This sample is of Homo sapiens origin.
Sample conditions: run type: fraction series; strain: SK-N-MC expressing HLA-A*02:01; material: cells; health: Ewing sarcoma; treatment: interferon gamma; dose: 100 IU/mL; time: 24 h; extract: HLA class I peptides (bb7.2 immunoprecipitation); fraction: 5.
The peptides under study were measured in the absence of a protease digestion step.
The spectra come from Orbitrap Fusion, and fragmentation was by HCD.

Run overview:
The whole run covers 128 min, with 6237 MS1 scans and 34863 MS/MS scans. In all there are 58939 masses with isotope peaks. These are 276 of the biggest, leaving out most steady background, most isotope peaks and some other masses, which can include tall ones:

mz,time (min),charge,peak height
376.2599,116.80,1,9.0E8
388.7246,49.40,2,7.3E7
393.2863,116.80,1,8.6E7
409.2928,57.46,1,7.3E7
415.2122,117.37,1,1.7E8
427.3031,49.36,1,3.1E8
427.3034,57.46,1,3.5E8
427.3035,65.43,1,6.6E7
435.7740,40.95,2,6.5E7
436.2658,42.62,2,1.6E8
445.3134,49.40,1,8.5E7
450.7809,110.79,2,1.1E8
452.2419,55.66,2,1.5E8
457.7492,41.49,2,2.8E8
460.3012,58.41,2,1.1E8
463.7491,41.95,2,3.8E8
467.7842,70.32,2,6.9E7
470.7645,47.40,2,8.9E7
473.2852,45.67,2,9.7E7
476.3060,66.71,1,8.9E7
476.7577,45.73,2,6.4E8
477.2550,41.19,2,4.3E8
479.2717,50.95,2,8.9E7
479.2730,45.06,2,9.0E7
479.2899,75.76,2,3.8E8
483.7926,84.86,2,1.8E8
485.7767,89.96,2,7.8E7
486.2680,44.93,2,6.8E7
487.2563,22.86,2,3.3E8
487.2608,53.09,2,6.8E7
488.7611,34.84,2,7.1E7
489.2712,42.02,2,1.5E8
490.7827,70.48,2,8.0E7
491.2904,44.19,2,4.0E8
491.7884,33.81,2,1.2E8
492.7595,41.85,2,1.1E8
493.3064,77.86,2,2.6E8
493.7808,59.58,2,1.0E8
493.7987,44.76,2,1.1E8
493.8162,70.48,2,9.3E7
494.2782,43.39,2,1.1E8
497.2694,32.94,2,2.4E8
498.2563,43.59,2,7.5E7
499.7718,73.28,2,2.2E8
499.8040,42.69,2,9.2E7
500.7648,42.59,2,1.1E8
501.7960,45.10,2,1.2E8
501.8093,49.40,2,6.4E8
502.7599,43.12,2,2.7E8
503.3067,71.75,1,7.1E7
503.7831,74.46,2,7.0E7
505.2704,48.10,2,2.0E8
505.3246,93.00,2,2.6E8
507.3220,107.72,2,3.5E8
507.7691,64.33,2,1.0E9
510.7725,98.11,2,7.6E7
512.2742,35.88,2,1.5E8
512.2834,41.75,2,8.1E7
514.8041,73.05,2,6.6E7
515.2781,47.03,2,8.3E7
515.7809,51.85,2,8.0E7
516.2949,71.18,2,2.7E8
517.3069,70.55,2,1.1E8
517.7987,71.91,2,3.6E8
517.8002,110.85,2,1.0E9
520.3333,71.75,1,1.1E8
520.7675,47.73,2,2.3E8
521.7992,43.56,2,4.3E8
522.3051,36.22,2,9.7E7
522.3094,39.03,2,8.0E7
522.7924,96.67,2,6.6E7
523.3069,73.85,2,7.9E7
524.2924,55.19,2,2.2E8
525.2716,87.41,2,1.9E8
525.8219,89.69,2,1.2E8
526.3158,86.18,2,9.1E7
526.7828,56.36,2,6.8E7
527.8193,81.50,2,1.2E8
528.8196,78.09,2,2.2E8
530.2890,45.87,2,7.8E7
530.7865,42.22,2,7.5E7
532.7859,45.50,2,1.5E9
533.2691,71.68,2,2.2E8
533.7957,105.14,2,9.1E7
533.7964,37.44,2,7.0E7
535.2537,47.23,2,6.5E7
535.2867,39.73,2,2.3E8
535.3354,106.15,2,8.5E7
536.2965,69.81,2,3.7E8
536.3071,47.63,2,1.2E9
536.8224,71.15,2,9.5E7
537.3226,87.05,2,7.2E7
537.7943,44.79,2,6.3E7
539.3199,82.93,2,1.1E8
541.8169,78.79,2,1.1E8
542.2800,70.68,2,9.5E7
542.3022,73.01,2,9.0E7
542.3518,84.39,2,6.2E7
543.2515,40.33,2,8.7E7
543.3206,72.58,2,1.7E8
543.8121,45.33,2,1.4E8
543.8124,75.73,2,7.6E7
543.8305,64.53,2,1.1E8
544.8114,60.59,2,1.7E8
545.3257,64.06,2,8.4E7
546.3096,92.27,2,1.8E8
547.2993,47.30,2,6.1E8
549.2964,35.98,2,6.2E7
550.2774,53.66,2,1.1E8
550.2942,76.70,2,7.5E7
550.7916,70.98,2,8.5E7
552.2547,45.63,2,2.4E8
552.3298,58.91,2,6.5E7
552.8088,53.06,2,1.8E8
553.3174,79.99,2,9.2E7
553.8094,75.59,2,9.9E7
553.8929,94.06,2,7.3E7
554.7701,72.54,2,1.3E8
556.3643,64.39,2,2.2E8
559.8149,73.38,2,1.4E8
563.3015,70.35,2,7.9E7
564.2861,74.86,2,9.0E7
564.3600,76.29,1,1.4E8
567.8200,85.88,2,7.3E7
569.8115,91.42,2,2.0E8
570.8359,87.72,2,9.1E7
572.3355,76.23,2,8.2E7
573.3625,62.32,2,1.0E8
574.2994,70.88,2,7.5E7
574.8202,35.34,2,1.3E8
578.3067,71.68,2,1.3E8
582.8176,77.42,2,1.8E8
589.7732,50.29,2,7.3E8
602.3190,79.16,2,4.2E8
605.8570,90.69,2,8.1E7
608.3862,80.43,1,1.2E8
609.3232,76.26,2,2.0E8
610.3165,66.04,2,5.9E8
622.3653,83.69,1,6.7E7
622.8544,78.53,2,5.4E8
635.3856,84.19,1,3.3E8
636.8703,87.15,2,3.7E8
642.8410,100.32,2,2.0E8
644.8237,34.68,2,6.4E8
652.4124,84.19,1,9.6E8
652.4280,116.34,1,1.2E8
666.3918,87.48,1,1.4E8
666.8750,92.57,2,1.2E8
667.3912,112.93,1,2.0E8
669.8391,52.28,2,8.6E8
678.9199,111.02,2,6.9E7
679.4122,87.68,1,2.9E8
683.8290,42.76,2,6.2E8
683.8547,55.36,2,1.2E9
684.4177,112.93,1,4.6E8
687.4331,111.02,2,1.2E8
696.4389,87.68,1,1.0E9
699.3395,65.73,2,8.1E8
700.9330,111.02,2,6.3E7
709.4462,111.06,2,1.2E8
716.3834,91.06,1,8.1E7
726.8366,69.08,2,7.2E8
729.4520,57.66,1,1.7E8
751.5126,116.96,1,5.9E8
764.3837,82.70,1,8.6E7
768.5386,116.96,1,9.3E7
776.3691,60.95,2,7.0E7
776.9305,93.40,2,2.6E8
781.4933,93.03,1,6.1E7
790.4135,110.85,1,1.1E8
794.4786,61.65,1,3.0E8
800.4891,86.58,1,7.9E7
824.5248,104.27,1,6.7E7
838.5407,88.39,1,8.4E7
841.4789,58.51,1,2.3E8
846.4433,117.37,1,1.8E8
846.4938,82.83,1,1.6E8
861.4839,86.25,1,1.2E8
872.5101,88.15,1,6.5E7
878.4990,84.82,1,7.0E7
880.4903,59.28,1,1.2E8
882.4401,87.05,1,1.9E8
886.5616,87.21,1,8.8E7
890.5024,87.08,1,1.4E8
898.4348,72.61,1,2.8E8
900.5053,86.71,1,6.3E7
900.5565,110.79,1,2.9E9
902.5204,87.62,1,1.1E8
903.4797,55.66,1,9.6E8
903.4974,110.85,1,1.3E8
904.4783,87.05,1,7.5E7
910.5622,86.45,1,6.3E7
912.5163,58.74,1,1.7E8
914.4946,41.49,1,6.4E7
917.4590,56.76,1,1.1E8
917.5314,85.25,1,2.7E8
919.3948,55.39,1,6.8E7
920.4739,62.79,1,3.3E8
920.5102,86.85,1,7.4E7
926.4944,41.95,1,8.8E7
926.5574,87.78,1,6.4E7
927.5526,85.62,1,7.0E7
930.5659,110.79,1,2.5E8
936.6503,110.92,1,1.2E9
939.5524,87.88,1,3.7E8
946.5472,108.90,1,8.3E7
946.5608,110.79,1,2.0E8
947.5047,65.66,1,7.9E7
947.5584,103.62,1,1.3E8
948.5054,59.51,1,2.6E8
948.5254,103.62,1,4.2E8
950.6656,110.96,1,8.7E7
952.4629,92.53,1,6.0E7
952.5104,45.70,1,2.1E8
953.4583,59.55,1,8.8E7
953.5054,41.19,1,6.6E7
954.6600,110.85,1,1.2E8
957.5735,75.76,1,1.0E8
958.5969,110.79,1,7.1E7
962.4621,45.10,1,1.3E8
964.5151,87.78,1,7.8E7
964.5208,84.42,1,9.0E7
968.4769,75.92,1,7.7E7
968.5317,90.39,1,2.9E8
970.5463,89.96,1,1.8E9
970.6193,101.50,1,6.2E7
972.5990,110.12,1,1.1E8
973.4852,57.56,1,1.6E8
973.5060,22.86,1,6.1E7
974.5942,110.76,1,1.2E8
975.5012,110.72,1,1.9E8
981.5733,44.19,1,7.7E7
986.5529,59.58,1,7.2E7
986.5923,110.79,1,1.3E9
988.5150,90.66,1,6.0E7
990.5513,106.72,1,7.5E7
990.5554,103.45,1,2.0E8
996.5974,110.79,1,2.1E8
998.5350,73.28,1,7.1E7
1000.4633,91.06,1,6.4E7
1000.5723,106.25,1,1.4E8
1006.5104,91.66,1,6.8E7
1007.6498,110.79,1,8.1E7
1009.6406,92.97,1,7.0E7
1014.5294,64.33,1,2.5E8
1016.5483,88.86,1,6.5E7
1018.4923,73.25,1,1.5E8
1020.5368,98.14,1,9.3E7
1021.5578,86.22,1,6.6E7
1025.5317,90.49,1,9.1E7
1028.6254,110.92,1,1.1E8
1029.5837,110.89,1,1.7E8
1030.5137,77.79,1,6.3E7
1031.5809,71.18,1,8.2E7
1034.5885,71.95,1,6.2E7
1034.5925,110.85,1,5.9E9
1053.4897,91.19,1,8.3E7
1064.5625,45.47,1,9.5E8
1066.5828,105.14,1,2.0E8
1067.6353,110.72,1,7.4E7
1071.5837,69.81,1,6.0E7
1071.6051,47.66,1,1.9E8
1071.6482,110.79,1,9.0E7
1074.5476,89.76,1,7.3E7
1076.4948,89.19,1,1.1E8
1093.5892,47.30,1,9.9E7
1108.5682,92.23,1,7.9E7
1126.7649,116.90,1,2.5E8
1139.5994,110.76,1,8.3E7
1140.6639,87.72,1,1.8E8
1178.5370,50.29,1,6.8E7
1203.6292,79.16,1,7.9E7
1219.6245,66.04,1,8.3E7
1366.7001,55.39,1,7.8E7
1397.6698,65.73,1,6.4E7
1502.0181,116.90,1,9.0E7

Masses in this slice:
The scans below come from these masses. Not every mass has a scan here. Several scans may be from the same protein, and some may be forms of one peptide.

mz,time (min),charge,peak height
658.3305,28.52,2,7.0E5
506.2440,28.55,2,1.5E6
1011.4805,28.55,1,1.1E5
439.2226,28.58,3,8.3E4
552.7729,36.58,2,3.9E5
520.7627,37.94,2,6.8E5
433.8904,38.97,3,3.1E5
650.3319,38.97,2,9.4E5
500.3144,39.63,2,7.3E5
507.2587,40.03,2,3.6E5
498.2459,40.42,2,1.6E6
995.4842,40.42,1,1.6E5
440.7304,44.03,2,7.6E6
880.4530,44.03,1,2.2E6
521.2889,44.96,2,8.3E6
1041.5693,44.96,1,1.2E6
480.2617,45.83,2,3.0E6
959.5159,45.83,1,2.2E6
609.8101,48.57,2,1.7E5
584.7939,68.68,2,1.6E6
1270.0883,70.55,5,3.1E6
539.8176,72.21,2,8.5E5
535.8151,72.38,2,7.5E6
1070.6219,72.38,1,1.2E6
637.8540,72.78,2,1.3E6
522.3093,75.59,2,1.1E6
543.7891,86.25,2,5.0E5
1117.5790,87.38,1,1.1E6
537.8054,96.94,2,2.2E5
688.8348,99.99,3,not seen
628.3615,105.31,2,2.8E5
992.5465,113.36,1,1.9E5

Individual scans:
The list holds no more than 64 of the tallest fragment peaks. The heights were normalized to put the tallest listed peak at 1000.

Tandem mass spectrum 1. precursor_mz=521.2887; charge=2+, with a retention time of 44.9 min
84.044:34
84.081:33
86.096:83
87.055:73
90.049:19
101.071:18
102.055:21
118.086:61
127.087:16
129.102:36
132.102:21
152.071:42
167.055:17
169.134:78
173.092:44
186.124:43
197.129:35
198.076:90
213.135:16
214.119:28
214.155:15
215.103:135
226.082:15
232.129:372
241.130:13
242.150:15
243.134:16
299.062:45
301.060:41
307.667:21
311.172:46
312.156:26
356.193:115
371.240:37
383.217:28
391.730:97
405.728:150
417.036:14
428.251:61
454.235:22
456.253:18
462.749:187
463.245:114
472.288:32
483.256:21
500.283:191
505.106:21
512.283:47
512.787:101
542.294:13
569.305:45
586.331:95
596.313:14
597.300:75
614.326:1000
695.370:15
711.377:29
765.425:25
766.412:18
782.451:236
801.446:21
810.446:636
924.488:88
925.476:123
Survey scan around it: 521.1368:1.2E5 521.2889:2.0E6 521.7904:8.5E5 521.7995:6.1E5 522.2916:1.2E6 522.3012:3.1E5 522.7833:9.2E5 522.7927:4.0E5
Rank 1: RTLENPVNV
Confidence: 0.99
Also possible: n/a
From: Protein transport protein Sec16A (SEC16A, O15027)
Assignments: 614.33 is b5, 810.45 is b7, 232.13 is y2, 782.45 is a7, 500.28 is b4, 462.75 is b8(2+), 405.73 is b7(2+), 215.10 is y2-17, 356.19 is b6(2+), 586.33 is a5, 924.49 is b8, 86.10 is immonium L/I, 169.13 is internal PV-28, 597.30 is b5-17, 87.06 is immonium N, 118.09 is y1, 428.25 is y4, 512.28 is precursor-18(2+), 311.17 is internal NPV, 371.24 is b3, 197.13 is internal PV, 84.04 is immonium E-18, 472.29 is a4, 711.38 is b6, 214.12 is y2-18, 454.24 is b8-17(2+), 483.26 is b4-17, 307.67 is b5(2+), 102.06 is immonium E, 766.41 is y7-18, 243.13 is internal LE, 596.31 is b5-18, 542.29 is y5, 241.13 is b2-17

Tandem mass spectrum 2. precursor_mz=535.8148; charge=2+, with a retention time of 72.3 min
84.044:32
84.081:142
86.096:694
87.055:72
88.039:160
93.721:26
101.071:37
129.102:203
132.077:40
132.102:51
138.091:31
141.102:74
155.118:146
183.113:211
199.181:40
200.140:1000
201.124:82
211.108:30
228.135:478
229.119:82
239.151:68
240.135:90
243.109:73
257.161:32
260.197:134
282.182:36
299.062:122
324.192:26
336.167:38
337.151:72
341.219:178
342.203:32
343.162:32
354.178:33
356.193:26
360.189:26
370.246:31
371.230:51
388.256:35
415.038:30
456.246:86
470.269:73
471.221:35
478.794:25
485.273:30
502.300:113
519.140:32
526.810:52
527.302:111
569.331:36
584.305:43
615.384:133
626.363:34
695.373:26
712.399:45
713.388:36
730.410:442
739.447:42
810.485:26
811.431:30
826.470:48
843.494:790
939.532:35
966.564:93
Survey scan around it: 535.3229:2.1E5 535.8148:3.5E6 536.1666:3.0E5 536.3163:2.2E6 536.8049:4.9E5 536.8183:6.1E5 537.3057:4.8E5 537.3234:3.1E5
Rank 1: NLLDLNQKL
Confidence: 0.99
Also possible: n/a
From: Bridge-like lipid transfer protein family member 2 (BLTP2, Q14667)
Assignments: 200.14 is a2, 843.49 is y7, 86.10 is immonium L/I, 228.14 is b2, 730.41 is y6, 341.22 is b3, 88.04 is immonium D, 84.08 is immonium K-17, 260.20 is y2, 615.38 is y5, 502.30 is y4, 527.30 is precursor-17(2+), 456.25 is b4, 229.12 is internal LD, 201.12 is internal LD-28, 243.11 is internal NQ, 470.27 is b8(2+), 87.06 is a1, 526.81 is precursor-18(2+), 371.23 is y3-17, 132.10 is y1, 826.47 is y7-17, 712.40 is y6-18, 101.07 is immonium Q, 569.33 is b5, 713.39 is y6-17, 388.26 is y3, 471.22 is internal DLNQ, 939.53 is b8, 84.04 is immonium Q-17, 257.16 is internal QK, 343.16 is internal DLN, 342.20 is internal LLD, 370.25 is y3-18, 811.43 is b7, 211.11 is b2-17, 485.27 is y4-17, 356.19 is internal LNQ, 324.19 is b3-17, 478.79 is y8(2+)

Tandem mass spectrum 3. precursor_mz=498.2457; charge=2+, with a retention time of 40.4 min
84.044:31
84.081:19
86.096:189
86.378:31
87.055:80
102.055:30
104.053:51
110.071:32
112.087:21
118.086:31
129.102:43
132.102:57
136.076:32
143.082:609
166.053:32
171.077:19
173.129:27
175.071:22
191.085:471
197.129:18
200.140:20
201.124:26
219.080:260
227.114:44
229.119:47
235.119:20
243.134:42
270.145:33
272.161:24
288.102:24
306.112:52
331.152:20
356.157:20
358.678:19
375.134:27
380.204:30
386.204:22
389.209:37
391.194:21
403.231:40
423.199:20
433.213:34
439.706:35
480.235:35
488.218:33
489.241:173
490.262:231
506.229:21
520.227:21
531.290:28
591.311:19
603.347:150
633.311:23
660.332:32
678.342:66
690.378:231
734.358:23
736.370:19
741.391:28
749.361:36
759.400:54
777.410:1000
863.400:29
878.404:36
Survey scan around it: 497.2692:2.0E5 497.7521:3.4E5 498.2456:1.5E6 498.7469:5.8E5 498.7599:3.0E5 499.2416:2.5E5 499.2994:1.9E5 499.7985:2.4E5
Rank 1: SMSSLSREV
Confidence: 0.99
Also possible: n/a
From: Protein transport protein Sec16A (SEC16A, O15027)
Assignments: 777.41 is y7, 191.09 is a2, 219.08 is b2, 490.26 is y4, 690.38 is y6, 86.10 is immonium L/I, 489.24 is precursor-18(2+), 603.35 is y5, 759.40 is y7-18, 306.11 is b3, 104.05 is immonium M, 229.12 is y2-18, 403.23 is y3, 389.21 is y7(2+), 749.36 is b7, 878.40 is b8, 439.71 is b8(2+), 488.22 is b5-18, 118.09 is y1, 84.04 is immonium E-18, 380.20 is y7-18(2+), 102.06 is immonium E, 375.13 is b4-18, 173.13 is internal SL-28, 201.12 is internal SL, 288.10 is b3-18, 386.20 is y3-17, 175.07 is internal SS, 506.23 is b5, 112.09 is immonium R-17

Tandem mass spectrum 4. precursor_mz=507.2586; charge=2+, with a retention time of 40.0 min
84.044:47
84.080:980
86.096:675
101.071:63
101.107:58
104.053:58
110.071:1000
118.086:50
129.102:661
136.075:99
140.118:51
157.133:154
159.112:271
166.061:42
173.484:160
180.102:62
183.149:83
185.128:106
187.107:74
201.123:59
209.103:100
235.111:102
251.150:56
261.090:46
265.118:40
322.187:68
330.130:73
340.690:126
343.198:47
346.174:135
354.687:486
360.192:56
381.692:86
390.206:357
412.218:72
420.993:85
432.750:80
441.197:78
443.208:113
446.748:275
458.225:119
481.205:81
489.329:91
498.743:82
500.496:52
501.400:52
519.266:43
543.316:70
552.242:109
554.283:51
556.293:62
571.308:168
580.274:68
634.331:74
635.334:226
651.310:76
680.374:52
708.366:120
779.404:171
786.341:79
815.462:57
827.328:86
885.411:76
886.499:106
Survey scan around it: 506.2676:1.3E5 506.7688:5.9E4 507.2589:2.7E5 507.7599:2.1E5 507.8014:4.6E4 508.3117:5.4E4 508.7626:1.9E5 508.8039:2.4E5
Rank 1: KVDDIHAIC
Confidence: 0.99
Also possible: n/a
From: Rac GTPase-activating protein 1 (RACGAP1, Q9H0H5)
Assignments: 110.07 is immonium H, 84.08 is immonium K-17, 86.10 is immonium L/I, 354.69 is b6(2+), 390.21 is b7(2+), 446.75 is b8(2+), 779.40 is b7, 571.31 is b5, 157.13 is internal AI-28, 346.17 is b6-17(2+), 708.37 is b6, 458.23 is b4, 443.21 is y4, 185.13 is internal AI, 235.11 is y2, 209.10 is internal HA, 381.69 is b7-17(2+), 498.74 is precursor-17(2+), 481.21 is internal DDIH, 786.34 is y7, 441.20 is b4-17, 885.41 is y8, 330.13 is internal VDD, 543.32 is a5, 322.19 is internal IHA, 556.29 is y5, 101.11 is a1, 251.15 is internal IH, 680.37 is a6, 554.28 is b5-17, 343.20 is b3

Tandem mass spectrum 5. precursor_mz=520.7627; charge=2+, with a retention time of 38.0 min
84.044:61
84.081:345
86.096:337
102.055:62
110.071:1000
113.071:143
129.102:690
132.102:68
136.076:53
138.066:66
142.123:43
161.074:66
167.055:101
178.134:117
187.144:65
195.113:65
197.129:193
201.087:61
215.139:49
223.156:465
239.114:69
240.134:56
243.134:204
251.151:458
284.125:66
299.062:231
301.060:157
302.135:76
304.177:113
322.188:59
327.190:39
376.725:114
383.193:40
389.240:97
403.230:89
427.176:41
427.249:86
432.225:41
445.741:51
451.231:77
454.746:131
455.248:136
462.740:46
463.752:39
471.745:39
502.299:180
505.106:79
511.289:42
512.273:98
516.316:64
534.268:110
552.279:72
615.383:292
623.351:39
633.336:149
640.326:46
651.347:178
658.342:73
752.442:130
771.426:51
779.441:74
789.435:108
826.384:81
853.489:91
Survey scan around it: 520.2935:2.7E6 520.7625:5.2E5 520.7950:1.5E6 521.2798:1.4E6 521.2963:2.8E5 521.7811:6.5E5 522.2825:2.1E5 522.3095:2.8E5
Rank 1: LTADAHHYL
Confidence: 0.90
Also possible: n/a
From: Tyrosine-protein kinase JAK1 (JAK1, P23458) (or a close relative)
Assignments: 110.07 is immonium H, 86.10 is immonium L/I, 197.13 is b2-18, 826.38 is y7, 132.10 is y1, 187.14 is a2, 136.08 is immonium Y, 215.14 is b2, 640.33 is y5, 432.23 is y3, 383.19 is b4-18
Probable second peptide in the scan: HLAETVKEI/2 at m/z 520.29, with 251.15 is b2, 322.19 is b3, 389.24 is y3, 451.23 is b4, 552.28 is b5, 651.35 is b6, 779.44 is b7, 789.44 is y7

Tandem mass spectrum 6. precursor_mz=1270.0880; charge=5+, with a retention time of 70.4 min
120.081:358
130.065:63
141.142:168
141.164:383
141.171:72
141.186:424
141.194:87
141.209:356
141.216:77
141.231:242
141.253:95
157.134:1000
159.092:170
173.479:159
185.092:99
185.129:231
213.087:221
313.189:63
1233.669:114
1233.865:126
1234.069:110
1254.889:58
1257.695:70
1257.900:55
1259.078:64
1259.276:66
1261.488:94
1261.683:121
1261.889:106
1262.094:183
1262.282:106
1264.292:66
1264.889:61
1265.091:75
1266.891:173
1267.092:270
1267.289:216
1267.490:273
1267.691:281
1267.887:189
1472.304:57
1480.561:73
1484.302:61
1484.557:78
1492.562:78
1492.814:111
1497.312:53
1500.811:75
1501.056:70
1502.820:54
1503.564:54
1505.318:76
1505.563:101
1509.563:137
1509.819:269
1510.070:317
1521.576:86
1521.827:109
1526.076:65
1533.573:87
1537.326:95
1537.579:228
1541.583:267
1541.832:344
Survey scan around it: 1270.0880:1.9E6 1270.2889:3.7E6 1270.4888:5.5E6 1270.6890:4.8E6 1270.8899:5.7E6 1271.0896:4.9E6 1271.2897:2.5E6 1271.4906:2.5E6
Rank 1: no reliable match

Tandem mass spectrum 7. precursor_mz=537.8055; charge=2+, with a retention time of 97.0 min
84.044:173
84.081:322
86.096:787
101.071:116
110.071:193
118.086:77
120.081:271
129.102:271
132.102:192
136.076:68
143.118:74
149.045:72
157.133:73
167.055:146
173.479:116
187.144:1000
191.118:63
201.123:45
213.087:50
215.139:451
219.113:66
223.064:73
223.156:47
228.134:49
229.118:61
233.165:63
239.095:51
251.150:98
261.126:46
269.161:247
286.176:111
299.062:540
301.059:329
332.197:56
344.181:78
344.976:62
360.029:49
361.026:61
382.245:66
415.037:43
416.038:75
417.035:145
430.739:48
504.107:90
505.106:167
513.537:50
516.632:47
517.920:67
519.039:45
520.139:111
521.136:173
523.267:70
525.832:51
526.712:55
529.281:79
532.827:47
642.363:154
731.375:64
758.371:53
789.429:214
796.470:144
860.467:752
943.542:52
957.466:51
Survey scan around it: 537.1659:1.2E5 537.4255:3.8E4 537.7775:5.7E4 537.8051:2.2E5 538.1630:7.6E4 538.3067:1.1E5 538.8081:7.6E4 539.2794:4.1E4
Rank 1: TLAFLM[+15.9949]IHL
Confidence: 0.99
Also possible: n/a
From: Rac GTPase-activating protein 1 (RACGAP1, Q9H0H5)
Assignments: 187.14 is a2, 86.10 is immonium L/I, 860.47 is y7, 215.14 is b2, 120.08 is immonium F, 269.16 is y2, 789.43 is y6, 110.07 is immonium H, 132.10 is y1, 642.36 is y5, 796.47 is y7-64, 286.18 is b3, 251.15 is y2-18, 529.28 is y4, 219.11 is internal AF, 382.25 is y3, 191.12 is internal AF-28, 332.20 is internal LAF, 430.74 is y7(2+), 261.13 is internal LM[+15.9949]

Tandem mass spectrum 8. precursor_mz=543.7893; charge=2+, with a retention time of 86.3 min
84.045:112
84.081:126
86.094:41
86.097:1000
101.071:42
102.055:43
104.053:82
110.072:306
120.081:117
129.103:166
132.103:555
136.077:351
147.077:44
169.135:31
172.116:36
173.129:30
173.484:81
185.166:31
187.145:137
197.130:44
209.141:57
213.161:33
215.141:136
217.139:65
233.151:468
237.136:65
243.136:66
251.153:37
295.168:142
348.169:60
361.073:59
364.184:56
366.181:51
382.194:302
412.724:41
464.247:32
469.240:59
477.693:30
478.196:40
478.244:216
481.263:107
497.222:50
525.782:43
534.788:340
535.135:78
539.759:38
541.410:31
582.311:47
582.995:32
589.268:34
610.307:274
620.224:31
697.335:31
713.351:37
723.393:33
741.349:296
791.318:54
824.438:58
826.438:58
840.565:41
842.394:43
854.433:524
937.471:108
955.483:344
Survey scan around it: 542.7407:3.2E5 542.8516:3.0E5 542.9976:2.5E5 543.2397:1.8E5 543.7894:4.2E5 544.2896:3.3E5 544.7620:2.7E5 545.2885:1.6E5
Rank 1: MLHVEMLTL
Confidence: 0.99
Also possible: n/a
From: Ephrin-A5 (EFNA5, P52803)
Assignments: 86.10 is immonium L/I, 132.10 is y1, 854.43 is b7, 233.15 is y2, 955.48 is b8, 534.79 is precursor-18(2+), 110.07 is immonium H, 382.19 is b3, 741.35 is b6, 610.31 is b5, 478.24 is b8(2+), 215.14 is y2-18, 84.05 is immonium E-18, 937.47 is b8-18, 481.26 is b4, 104.05 is immonium M, 217.14 is a2, 237.14 is internal HV, 348.17 is internal HVE-18, 469.24 is b8-18(2+), 826.44 is a7, 824.44 is y7-18, 209.14 is internal HV-28, 364.18 is b3-18, 366.18 is internal HVE, 497.22 is internal HVEM, 582.31 is a5, 102.06 is immonium E, 412.72 is y7-18(2+), 251.15 is internal LH, 713.35 is a6

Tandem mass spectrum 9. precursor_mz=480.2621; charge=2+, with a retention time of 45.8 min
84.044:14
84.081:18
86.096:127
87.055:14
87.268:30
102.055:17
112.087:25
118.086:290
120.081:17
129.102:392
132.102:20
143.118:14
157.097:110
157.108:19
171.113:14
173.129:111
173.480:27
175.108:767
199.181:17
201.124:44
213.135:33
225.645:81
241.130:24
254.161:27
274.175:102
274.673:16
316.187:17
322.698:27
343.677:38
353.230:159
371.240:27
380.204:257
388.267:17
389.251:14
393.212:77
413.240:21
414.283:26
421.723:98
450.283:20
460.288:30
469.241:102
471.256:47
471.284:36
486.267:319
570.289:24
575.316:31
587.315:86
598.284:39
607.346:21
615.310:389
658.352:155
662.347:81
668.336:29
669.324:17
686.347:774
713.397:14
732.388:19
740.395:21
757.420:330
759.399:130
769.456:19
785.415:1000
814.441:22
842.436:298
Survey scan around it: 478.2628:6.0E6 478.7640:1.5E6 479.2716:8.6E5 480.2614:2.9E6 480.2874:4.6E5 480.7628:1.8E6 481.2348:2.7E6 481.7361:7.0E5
Rank 1: RTLDEAVGV
Confidence: 0.95
Also possible: n/a
From: Bridge-like lipid transfer protein family member 2 (BLTP2, Q14667)
Assignments: 785.42 is b7, 686.35 is b6, 175.11 is y2, 615.31 is b5, 757.42 is a7, 486.27 is b4, 842.44 is b8, 118.09 is y1, 353.23 is b3-18, 658.35 is a6, 86.10 is immonium L/I, 157.10 is y2-18, 274.18 is y3, 469.24 is b4-17, 421.72 is b8(2+), 587.32 is a5, 393.21 is b7(2+), 471.26 is precursor-18(2+), 598.28 is b5-17, 343.68 is b6(2+), 668.34 is b6-18, 371.24 is b3, 112.09 is immonium R-17, 241.13 is b2-17, 814.44 is a8, 669.32 is b6-17, 102.06 is immonium E, 84.04 is immonium E-18, 143.12 is internal AV-28, 171.11 is internal AV

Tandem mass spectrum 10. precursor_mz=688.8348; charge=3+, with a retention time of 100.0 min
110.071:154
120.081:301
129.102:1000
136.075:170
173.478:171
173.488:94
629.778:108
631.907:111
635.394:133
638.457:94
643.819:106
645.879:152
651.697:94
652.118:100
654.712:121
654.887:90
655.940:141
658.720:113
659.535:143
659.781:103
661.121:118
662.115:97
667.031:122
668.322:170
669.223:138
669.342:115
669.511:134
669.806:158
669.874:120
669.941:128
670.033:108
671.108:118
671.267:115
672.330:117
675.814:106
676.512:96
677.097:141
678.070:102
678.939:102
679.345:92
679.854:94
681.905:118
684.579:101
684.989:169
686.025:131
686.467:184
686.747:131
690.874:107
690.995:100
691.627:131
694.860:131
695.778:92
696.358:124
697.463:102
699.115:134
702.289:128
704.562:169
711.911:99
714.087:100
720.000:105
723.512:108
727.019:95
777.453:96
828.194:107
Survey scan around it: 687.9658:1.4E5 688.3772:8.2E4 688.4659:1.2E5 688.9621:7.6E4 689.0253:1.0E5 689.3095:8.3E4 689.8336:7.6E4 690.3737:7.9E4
Rank 1: unassigned

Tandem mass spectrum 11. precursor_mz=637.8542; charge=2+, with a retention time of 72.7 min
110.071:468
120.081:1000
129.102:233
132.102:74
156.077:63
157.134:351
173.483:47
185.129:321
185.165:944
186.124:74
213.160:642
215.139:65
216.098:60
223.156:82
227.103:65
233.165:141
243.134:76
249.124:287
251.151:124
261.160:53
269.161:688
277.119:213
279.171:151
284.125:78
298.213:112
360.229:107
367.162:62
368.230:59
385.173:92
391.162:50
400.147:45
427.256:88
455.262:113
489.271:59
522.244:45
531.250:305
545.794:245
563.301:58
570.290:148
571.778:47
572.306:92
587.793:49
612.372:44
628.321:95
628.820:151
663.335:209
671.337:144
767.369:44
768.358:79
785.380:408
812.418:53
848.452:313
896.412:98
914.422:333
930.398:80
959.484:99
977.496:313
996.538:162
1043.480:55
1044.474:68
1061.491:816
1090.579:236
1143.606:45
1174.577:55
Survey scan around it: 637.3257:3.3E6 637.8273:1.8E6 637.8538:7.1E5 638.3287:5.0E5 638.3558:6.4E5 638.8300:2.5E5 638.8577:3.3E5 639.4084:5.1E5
Rank 1: ALLEGKPEGTFL
Confidence: 0.99
Also possible: n/a
From: Suppressor of cytokine signaling 4 (SOCS4, Q8WXH5) (or a close relative)
Assignments: 120.08 is immonium F, 157.13 is a2, 185.13 is b2, 977.50 is y9, 848.45 is y8, 545.79 is y10(2+), 1090.58 is y10, 663.34 is y6, 996.54 is b10, 279.17 is y2, 298.21 is b3, 959.48 is y9-18, 385.17 is internal PEGT, 572.31 is b11(2+), 427.26 is b4, 284.13 is internal PEG, 132.10 is y1, 563.30 is b11-18(2+), 261.16 is y2-18, 1143.61 is b11, 612.37 is b6
Probable second peptide in the scan: VLFENTDSVHL/2 at m/z 637.33, with 213.16 is b2, 269.16 is y2, 360.23 is b3, 368.23 is y3, 455.26 is y4, 489.27 is b4, 570.29 is y5, 671.34 is y6, 785.38 is y7, 914.42 is y8, 1061.49 is y9, 1174.58 is y10

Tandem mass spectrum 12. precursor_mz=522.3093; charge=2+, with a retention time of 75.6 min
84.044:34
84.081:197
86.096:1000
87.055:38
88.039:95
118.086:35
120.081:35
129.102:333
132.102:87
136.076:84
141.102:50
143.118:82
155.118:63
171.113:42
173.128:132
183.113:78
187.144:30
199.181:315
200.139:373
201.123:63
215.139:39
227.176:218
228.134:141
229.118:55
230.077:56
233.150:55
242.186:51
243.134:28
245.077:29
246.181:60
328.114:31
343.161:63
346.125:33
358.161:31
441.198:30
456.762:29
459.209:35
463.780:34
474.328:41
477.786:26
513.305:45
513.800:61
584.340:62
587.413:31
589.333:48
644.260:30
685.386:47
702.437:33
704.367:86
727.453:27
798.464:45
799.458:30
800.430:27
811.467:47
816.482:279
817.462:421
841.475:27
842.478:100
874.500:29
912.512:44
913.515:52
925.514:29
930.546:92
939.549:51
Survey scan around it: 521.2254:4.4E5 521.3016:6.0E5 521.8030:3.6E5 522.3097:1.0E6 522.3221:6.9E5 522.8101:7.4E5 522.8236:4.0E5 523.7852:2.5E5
Rank 1: NINDLKLTL
Confidence: 0.99
Also possible: n/a
From: UDP-N-acetylhexosamine pyrophosphorylase (UAP1, Q16222)
Assignments: 86.10 is immonium L/I, 200.14 is a2, 816.48 is y7, 84.08 is immonium K-17, 228.13 is b2, 88.04 is immonium D, 132.10 is y1, 343.16 is internal IND, 201.12 is internal DL-28, 513.80 is precursor-17(2+), 230.08 is internal ND, 229.12 is internal DL, 233.15 is y2, 242.19 is internal LK, 811.47 is b7, 513.31 is precursor-18(2+), 798.46 is y7-18, 912.51 is b8, 474.33 is y4, 215.14 is y2-18, 87.06 is a1, 702.44 is y6, 587.41 is y5, 799.46 is y7-17, 456.76 is b8(2+)

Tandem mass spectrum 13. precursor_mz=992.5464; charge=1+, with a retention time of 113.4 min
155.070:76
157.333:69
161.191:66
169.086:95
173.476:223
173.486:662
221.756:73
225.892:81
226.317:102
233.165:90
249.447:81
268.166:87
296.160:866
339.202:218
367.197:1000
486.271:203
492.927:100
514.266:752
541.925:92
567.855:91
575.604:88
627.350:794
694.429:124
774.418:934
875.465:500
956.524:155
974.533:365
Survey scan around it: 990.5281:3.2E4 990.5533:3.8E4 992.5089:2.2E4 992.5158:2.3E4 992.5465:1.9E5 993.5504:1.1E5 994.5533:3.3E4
Rank 1: [-17.0265]-QIAAFLFTV
Confidence: 0.99
Also possible: n/a
From: Nonsense-mediated mRNA decay factor SMG9 (SMG9, Q9H0W8)
Assignments: 367.20 is b4, 774.42 is b7, 296.16 is b3, 627.35 is b6, 514.27 is b5, 875.47 is b8, 974.53 is precursor-18, 339.20 is a4, 486.27 is a5, 268.17 is a3

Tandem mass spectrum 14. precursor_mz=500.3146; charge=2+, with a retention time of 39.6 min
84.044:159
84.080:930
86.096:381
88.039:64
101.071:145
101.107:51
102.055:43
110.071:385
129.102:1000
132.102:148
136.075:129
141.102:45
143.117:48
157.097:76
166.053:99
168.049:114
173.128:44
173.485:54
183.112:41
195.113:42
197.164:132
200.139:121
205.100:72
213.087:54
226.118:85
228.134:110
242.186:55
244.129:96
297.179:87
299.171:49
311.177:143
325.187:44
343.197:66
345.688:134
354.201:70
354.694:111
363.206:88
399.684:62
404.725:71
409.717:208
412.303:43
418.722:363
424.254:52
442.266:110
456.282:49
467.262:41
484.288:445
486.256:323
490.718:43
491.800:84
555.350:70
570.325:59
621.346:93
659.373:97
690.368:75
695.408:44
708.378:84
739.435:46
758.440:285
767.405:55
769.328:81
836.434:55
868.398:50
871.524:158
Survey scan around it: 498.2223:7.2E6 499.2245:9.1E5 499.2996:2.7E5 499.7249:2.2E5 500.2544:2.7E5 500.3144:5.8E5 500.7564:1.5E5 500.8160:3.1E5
Rank 1: KIVDKVQGL
Confidence: 0.95
Also possible: n/a
From: Nuclear pore complex protein Nup214 (NUP214, P35658)
Assignments: 84.08 is immonium K-17, 86.10 is immonium L/I, 758.44 is y7, 84.04 is immonium Q-17, 871.52 is y8, 132.10 is y1, 101.07 is immonium Q, 659.37 is y6, 491.80 is precursor-17(2+), 88.04 is immonium D, 242.19 is b2, 101.11 is a1, 299.17 is y3-18, 456.28 is b4

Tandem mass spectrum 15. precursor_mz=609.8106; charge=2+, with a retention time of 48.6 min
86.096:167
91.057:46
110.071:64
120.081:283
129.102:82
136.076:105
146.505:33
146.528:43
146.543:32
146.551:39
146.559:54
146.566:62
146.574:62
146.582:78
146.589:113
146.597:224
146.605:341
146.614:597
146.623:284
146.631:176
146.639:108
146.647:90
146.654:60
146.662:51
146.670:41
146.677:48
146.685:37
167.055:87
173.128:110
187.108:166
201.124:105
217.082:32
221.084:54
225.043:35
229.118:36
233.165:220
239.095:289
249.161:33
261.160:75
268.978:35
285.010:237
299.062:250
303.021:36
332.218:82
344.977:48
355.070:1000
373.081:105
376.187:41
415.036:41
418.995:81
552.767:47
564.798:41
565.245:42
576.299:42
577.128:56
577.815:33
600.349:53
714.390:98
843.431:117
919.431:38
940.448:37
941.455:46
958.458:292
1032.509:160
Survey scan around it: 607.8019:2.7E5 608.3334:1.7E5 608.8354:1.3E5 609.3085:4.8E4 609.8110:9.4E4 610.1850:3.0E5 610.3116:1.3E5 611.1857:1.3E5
Rank 1: FIDENGSRLPA
Confidence: 0.99
Also possible: n/a
From: UDP-N-acetylhexosamine pyrophosphorylase (UAP1, Q16222)
Assignments: 958.46 is y9, 120.08 is immonium F, 233.17 is a2, 86.10 is immonium L/I, 187.11 is y2, 1032.51 is b9, 843.43 is y8, 714.39 is y7, 261.16 is b2, 600.35 is y6, 376.19 is b3, 919.43 is b8, 940.45 is y9-18

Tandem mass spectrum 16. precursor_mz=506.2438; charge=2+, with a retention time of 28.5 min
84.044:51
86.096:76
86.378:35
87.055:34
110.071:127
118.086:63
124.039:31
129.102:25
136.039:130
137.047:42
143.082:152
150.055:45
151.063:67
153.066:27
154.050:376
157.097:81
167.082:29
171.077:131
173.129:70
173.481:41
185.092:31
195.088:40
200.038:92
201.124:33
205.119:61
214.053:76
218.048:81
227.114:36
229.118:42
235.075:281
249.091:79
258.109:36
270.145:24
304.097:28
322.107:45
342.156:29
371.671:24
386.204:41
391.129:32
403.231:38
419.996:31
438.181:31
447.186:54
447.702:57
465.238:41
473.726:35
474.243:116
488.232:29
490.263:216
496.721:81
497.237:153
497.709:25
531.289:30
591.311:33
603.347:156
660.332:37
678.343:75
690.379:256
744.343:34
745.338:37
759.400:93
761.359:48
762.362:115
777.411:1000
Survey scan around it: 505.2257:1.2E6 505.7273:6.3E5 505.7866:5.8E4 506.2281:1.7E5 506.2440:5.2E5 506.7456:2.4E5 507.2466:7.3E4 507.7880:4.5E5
Compared with scan 3, this peptide measures about 16.00 Da heavier. Shared peaks include scan 3's y1, y3, y4, y5, y6 and y7. Moved by the same mass, divided by the ion's charge: scan 3's b2 to 235.08, b3 to 322.11, b8(2+) to 447.70.
Rank 1: SM[+15.9949]SSLSREV
Confidence: 0.99
Also possible: n/a
From: Protein transport protein Sec16A (SEC16A, O15027)
Assignments: 777.41 is y7, 235.08 is b2, 690.38 is y6, 490.26 is y4, 603.35 is y5, 497.24 is precursor-18(2+), 171.08 is b2-64, 474.24 is precursor-64(2+), 759.40 is y7-18, 86.10 is immonium L/I, 173.13 is internal SL-28, 118.09 is y1, 447.70 is b8(2+), 84.04 is immonium E-18, 322.11 is b3, 229.12 is y2-18, 386.20 is y3-17, 403.23 is y3, 258.11 is b3-64, 201.12 is internal SL, 391.13 is b4-18, 304.10 is b3-18

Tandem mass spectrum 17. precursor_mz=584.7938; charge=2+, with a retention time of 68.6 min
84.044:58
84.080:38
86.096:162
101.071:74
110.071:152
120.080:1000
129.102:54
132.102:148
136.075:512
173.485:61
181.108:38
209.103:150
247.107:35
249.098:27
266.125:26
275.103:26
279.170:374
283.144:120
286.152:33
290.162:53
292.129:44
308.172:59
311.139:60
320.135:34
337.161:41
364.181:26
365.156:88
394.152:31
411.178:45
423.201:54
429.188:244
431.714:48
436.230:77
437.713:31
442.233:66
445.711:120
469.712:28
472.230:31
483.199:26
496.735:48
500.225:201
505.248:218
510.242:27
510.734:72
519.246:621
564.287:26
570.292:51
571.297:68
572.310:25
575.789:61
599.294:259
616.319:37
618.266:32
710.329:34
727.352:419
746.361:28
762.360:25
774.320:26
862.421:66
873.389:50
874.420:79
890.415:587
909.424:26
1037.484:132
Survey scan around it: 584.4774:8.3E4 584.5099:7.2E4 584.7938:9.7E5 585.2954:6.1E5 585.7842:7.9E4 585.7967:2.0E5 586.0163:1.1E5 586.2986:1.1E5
Rank 1: YQHAVQYFL
Confidence: 0.99
Also possible: n/a
From: Vacuolar protein sorting-associated protein 4B (VPS4B, O75351)
Assignments: 120.08 is immonium F, 519.25 is b8(2+), 890.42 is b7, 136.08 is immonium Y, 727.35 is b6, 279.17 is y2, 599.29 is b5, 429.19 is b3, 500.23 is b4, 86.10 is immonium L/I, 110.07 is immonium H, 209.10 is internal HA, 132.10 is y1, 1037.48 is b8, 445.71 is b7(2+), 283.14 is internal YF-28, 436.23 is internal QHAV, 101.07 is immonium Q, 510.73 is b8-17(2+), 571.30 is a5, 442.23 is y3, 862.42 is a7, 575.79 is precursor-18(2+), 311.14 is internal YF, 308.17 is internal HAV, 84.04 is immonium Q-17, 570.29 is y4, 873.39 is b7-17, 411.18 is b3-18, 292.13 is b2, 337.16 is internal QHA, 181.11 is internal HA-28, 710.33 is b6-17, 472.23 is a4, 510.24 is b8-18(2+), 275.10 is b2-17, 266.13 is internal QH, 483.20 is b4-17, 364.18 is b6(2+)

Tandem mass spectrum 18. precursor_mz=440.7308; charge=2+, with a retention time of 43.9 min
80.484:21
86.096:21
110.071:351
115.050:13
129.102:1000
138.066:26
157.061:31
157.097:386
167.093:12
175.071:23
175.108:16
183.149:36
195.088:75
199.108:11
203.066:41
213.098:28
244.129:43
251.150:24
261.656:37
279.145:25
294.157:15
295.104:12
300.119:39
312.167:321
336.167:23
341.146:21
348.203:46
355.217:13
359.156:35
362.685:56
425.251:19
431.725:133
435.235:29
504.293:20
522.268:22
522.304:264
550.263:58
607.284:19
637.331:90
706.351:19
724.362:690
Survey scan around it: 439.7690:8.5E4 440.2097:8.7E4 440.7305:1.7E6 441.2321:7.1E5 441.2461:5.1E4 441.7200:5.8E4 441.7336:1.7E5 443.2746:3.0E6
Rank 1: GVSDPIHGV
Confidence: 0.99
Also possible: n/a
From: Major histocompatibility complex class I-related protein 1 (MR1, Q95460)
Assignments: 129.10 is a2, 724.36 is y7, 157.10 is b2, 110.07 is immonium H, 312.17 is y3, 522.30 is y5, 431.73 is precursor-18(2+), 637.33 is y6, 195.09 is internal HG, 362.69 is y7(2+), 348.20 is internal PIH, 244.13 is b3, 203.07 is internal SD, 300.12 is internal SDP, 261.66 is y5(2+), 359.16 is b4, 251.15 is internal IH, 175.07 is internal SD-28, 86.10 is immonium L/I, 341.15 is b4-18, 706.35 is b7, 425.25 is y4, 175.11 is y2, 294.16 is y3-18, 167.09 is internal HG-28

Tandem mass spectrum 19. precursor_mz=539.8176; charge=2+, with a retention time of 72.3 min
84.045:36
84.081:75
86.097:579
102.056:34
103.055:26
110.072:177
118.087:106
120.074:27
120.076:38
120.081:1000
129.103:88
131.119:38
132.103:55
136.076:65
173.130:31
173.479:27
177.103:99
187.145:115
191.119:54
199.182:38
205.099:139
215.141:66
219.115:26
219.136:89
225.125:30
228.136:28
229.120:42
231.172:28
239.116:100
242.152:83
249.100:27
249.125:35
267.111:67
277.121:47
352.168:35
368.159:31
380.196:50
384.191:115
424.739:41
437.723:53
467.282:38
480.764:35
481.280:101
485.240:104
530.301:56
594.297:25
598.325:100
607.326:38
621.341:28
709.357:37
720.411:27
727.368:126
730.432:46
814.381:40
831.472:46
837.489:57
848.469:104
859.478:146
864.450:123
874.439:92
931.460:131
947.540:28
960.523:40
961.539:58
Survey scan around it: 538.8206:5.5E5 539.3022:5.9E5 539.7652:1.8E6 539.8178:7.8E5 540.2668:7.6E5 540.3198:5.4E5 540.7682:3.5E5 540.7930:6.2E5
Rank 1: IQLEHLNIV
Confidence: 0.85
Also possible: LQEHQIVLV 0.10
Another sequence also explains some of the peaks.
From: Nuclear receptor-binding protein (NRBP1, Q9UHY1)
Assignments for the first candidate: 86.10 is immonium L/I, 110.07 is immonium H, 118.09 is y1, 848.47 is b7, 481.28 is b8(2+), 242.15 is b2, 837.49 is y7, 380.20 is internal LEH, 424.74 is b7(2+), 84.05 is immonium E-18, 102.06 is immonium E, 225.13 is b2-17, 231.17 is y2, 621.34 is b5, 947.54 is y8-18
Probable second peptide in the scan: FGFEITHEV/2 at m/z 539.76, with 205.10 is b2, 352.17 is b3, 384.19 is y3, 485.24 is y4, 594.30 is b5, 598.33 is y5, 727.37 is y6, 874.44 is y7, 931.46 is y8

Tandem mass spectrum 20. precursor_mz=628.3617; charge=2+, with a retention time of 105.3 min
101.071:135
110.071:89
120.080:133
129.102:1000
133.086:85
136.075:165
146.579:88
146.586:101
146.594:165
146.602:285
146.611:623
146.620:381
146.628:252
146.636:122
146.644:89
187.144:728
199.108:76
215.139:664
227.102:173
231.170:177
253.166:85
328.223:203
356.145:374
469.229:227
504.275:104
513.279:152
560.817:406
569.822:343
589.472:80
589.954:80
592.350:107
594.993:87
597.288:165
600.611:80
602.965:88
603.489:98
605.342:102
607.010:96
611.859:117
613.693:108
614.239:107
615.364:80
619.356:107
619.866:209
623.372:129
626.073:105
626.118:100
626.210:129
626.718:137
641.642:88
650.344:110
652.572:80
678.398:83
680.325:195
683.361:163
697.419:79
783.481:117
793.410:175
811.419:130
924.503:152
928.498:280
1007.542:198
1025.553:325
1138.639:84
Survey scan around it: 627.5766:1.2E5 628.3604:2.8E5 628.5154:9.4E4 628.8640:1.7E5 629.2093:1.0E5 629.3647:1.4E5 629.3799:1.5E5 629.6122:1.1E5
Rank 1: TILPEELQTLV
Confidence: 0.95
Also possible: n/a
From: Zinc finger protein with KRAB and SCAN domains 8 (ZKSCAN8, Q15776)
Assignments: 187.14 is a2, 215.14 is b2, 356.15 is internal PEE, 1025.55 is b9, 928.50 is y8, 469.23 is internal LPEE, 328.22 is b3, 1007.54 is b9-18, 231.17 is y2, 597.29 is internal PEELQ, 683.36 is b6, 924.50 is b8, 101.07 is immonium Q, 619.36 is precursor-18(2+), 1138.64 is b10

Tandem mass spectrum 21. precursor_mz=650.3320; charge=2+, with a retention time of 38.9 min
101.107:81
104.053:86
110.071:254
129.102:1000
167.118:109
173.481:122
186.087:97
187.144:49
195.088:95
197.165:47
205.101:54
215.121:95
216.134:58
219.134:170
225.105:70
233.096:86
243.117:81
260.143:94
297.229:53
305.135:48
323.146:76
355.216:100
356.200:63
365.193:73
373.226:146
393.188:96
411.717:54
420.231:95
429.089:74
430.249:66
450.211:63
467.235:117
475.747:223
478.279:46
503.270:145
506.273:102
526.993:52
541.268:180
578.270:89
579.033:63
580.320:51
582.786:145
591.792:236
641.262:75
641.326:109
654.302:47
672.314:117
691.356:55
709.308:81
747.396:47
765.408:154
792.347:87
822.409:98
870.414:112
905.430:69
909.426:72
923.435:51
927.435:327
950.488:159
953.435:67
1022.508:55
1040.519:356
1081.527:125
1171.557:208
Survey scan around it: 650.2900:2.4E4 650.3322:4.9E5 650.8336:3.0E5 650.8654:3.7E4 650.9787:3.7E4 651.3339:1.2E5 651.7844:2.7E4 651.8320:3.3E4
Rank 1: KMIGPTHGQMTV
Confidence: 0.99
Also possible: n/a
From: Tyrosine-protein kinase JAK1 (JAK1, P23458)
Assignments: 1040.52 is y10, 927.44 is y9, 110.07 is immonium H, 591.79 is b11(2+), 475.75 is b9(2+), 1171.56 is y11, 541.27 is b10(2+), 219.13 is y2, 950.49 is b9, 765.41 is b7, 373.23 is b3, 582.79 is b11-18(2+), 1081.53 is b10, 467.24 is b9-17(2+), 672.31 is y6, 870.41 is y8, 641.33 is precursor-18(2+), 355.22 is b3-18, 186.09 is internal GQ, 393.19 is internal GPTH, 195.09 is internal HG, 260.14 is b2, 104.05 is immonium M, 233.10 is internal MT, 101.11 is a1, 243.12 is b2-17, 323.15 is internal HGQ, 909.43 is y9-18, 430.25 is b4, 356.20 is b3-17, 1022.51 is y10-18, 205.10 is internal MT-28, 411.72 is b8(2+), 747.40 is b7-18, 654.30 is y6-18

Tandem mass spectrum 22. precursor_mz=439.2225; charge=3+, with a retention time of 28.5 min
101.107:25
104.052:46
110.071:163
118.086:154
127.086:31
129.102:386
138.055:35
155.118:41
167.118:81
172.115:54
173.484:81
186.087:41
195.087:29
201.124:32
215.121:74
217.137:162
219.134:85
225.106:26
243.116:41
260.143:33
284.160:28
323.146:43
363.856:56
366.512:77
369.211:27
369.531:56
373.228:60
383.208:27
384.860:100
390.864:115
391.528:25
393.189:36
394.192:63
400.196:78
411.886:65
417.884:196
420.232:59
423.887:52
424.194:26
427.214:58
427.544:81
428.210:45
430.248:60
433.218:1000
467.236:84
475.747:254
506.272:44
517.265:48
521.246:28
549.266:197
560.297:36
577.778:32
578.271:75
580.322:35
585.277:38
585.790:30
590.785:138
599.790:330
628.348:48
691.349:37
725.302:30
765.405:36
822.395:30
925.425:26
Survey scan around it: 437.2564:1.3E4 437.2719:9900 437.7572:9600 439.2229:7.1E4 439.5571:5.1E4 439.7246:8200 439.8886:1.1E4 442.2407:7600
Relative to scan 21, the neutral mass is about 16.00 Da heavier. Recurring here: that scan's b2, b3, b4, b7, b9(2+) and y2. Shifted by that mass, divided by the ion's charge: that scan's b10(2+) to 549.27, b11(2+) to 599.79.
Rank 1: KMIGPTHGQM[+15.9949]TV
Confidence: 0.99
Also possible: n/a
From: Tyrosine-protein kinase JAK1 (JAK1, P23458)
Assignments: 433.22 is precursor-18(3+), 599.79 is b11(2+), 475.75 is b9(2+), 549.27 is b10(2+), 110.07 is immonium H, 118.09 is y1, 590.79 is b11-18(2+), 219.13 is y2, 467.24 is b9-17(2+), 373.23 is b3, 430.25 is b4, 628.35 is b6, 104.05 is immonium M, 323.15 is internal HGQ, 243.12 is b2-17, 186.09 is internal GQ, 585.28 is y11-18(2+), 393.19 is internal GPTH, 765.41 is b7, 260.14 is b2, 201.12 is y2-18, 195.09 is internal HG, 521.25 is internal PTHGQ, 369.21 is internal IGPT, 383.21 is b7(2+), 424.19 is internal THGQ, 925.43 is y9-18, 101.11 is a1

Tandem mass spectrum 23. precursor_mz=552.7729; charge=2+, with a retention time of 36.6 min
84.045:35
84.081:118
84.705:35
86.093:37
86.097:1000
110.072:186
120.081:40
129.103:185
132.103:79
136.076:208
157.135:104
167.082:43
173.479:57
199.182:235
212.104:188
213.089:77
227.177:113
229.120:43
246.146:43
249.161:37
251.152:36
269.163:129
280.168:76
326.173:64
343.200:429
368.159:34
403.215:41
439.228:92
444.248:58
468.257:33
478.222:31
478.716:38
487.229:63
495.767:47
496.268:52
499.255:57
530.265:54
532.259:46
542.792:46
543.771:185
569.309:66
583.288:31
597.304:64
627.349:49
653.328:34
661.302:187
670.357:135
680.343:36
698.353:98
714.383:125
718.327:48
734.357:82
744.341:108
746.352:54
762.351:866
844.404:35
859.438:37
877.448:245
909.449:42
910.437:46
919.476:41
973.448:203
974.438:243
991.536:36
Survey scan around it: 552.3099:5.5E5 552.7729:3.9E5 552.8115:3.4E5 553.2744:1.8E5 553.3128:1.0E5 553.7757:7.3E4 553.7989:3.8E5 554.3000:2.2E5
Rank 1: RVM[+15.9949]EETPNI
Confidence: 0.99
Also possible: n/a
From: Rab11 family-interacting protein 1 (RAB11FIP1, Q6WKZ4)
Assignments: 86.10 is immonium L/I, 762.35 is b6, 343.20 is y3, 973.45 is b8, 212.10 is internal PN, 661.30 is b5, 543.77 is precursor-18(2+), 744.34 is b6-18, 698.35 is b6-64, 734.36 is a6, 132.10 is y1, 597.30 is b5-64, 326.17 is y3-17, 487.23 is b8(2+), 444.25 is y4, 532.26 is b4, 246.15 is y2, 229.12 is y2-17, 909.45 is b8-64, 403.22 is b3, 478.72 is b8-17(2+), 84.05 is immonium E-18, 468.26 is b4-64, 478.22 is b8-18(2+)
Probable second peptide in the scan: ILYSKTEHL/2 at m/z 552.31, with 227.18 is b2, 269.16 is y2, 499.26 is y4, 627.35 is y5, 714.38 is y6, 877.45 is y7

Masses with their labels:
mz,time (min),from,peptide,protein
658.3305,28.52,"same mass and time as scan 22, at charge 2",KMIGPTHGQM[+15.9949]TV,JAK1
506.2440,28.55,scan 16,SM[+15.9949]SSLSREV,SEC16A
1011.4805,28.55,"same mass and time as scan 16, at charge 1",SM[+15.9949]SSLSREV,SEC16A
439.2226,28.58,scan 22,KMIGPTHGQM[+15.9949]TV,JAK1
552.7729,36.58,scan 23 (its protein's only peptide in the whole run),RVM[+15.9949]EETPNI,RAB11FIP1 (rests on one peptide)
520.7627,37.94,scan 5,LTADAHHYL,JAK1 (or a close relative)
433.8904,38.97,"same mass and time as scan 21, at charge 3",KMIGPTHGQMTV,JAK1
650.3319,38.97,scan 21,KMIGPTHGQMTV,JAK1
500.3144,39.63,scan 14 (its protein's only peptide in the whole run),KIVDKVQGL,NUP214 (rests on one peptide)
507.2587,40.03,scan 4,KVDDIHAIC,RACGAP1
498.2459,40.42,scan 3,SMSSLSREV,SEC16A
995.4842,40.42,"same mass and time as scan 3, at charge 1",SMSSLSREV,SEC16A
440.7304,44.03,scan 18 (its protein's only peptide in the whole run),GVSDPIHGV,MR1 (rests on one peptide)
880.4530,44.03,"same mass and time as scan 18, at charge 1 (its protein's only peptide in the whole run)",GVSDPIHGV,MR1 (rests on one peptide)
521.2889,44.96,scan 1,RTLENPVNV,SEC16A
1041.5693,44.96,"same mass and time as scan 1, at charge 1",RTLENPVNV,SEC16A
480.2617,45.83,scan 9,RTLDEAVGV,BLTP2
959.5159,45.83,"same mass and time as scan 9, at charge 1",RTLDEAVGV,BLTP2
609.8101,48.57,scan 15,FIDENGSRLPA,UAP1
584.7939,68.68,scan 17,YQHAVQYFL,VPS4B
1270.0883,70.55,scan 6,not assigned,-
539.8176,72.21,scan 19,IQLEHLNIV,NRBP1
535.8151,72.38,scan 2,NLLDLNQKL,BLTP2
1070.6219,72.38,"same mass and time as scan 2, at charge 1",NLLDLNQKL,BLTP2
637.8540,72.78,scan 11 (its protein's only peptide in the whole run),ALLEGKPEGTFL,SOCS4 (or a close relative) (rests on one peptide)
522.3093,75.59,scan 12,NINDLKLTL,UAP1
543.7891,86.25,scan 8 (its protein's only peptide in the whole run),MLHVEMLTL,EFNA5 (rests on one peptide)
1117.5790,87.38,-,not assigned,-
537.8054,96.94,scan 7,TLAFLM[+15.9949]IHL,RACGAP1
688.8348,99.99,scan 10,not assigned,-
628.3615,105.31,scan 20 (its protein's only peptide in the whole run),TILPEELQTLV,ZKSCAN8 (rests on one peptide)
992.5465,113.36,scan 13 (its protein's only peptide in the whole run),[-17.0265]-QIAAFLFTV,SMG9 (rests on one peptide)

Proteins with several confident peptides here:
- Scans 1, 3 and 16: 2 peptides of Protein transport protein Sec16A (SEC16A, O15027). These scans cover residues 1000-1008 and 2295-2303 of its 2357 residues.
- Scans 2 and 9: 2 peptides of Bridge-like lipid transfer protein family member 2 (BLTP2, Q14667). These scans cover residues 836-844 and 1850-1858 of its 2235 residues.
- Scans 4 and 7: 2 peptides of Rac GTPase-activating protein 1 (RACGAP1, Q9H0H5). These scans cover residues 411-419 and 472-480 of its 632 residues.
- Scans 5, 21 and 22: 2 peptides of Tyrosine-protein kinase JAK1 (JAK1, P23458). These scans cover residues 415-423 and 1090-1101 of its 1154 residues. 1 of the peptides could also come from a close relative.
- Scans 12 and 15: 2 peptides of UDP-N-acetylhexosamine pyrophosphorylase (UAP1, Q16222). These scans cover residues 2-10 and 440-450 of its 522 residues.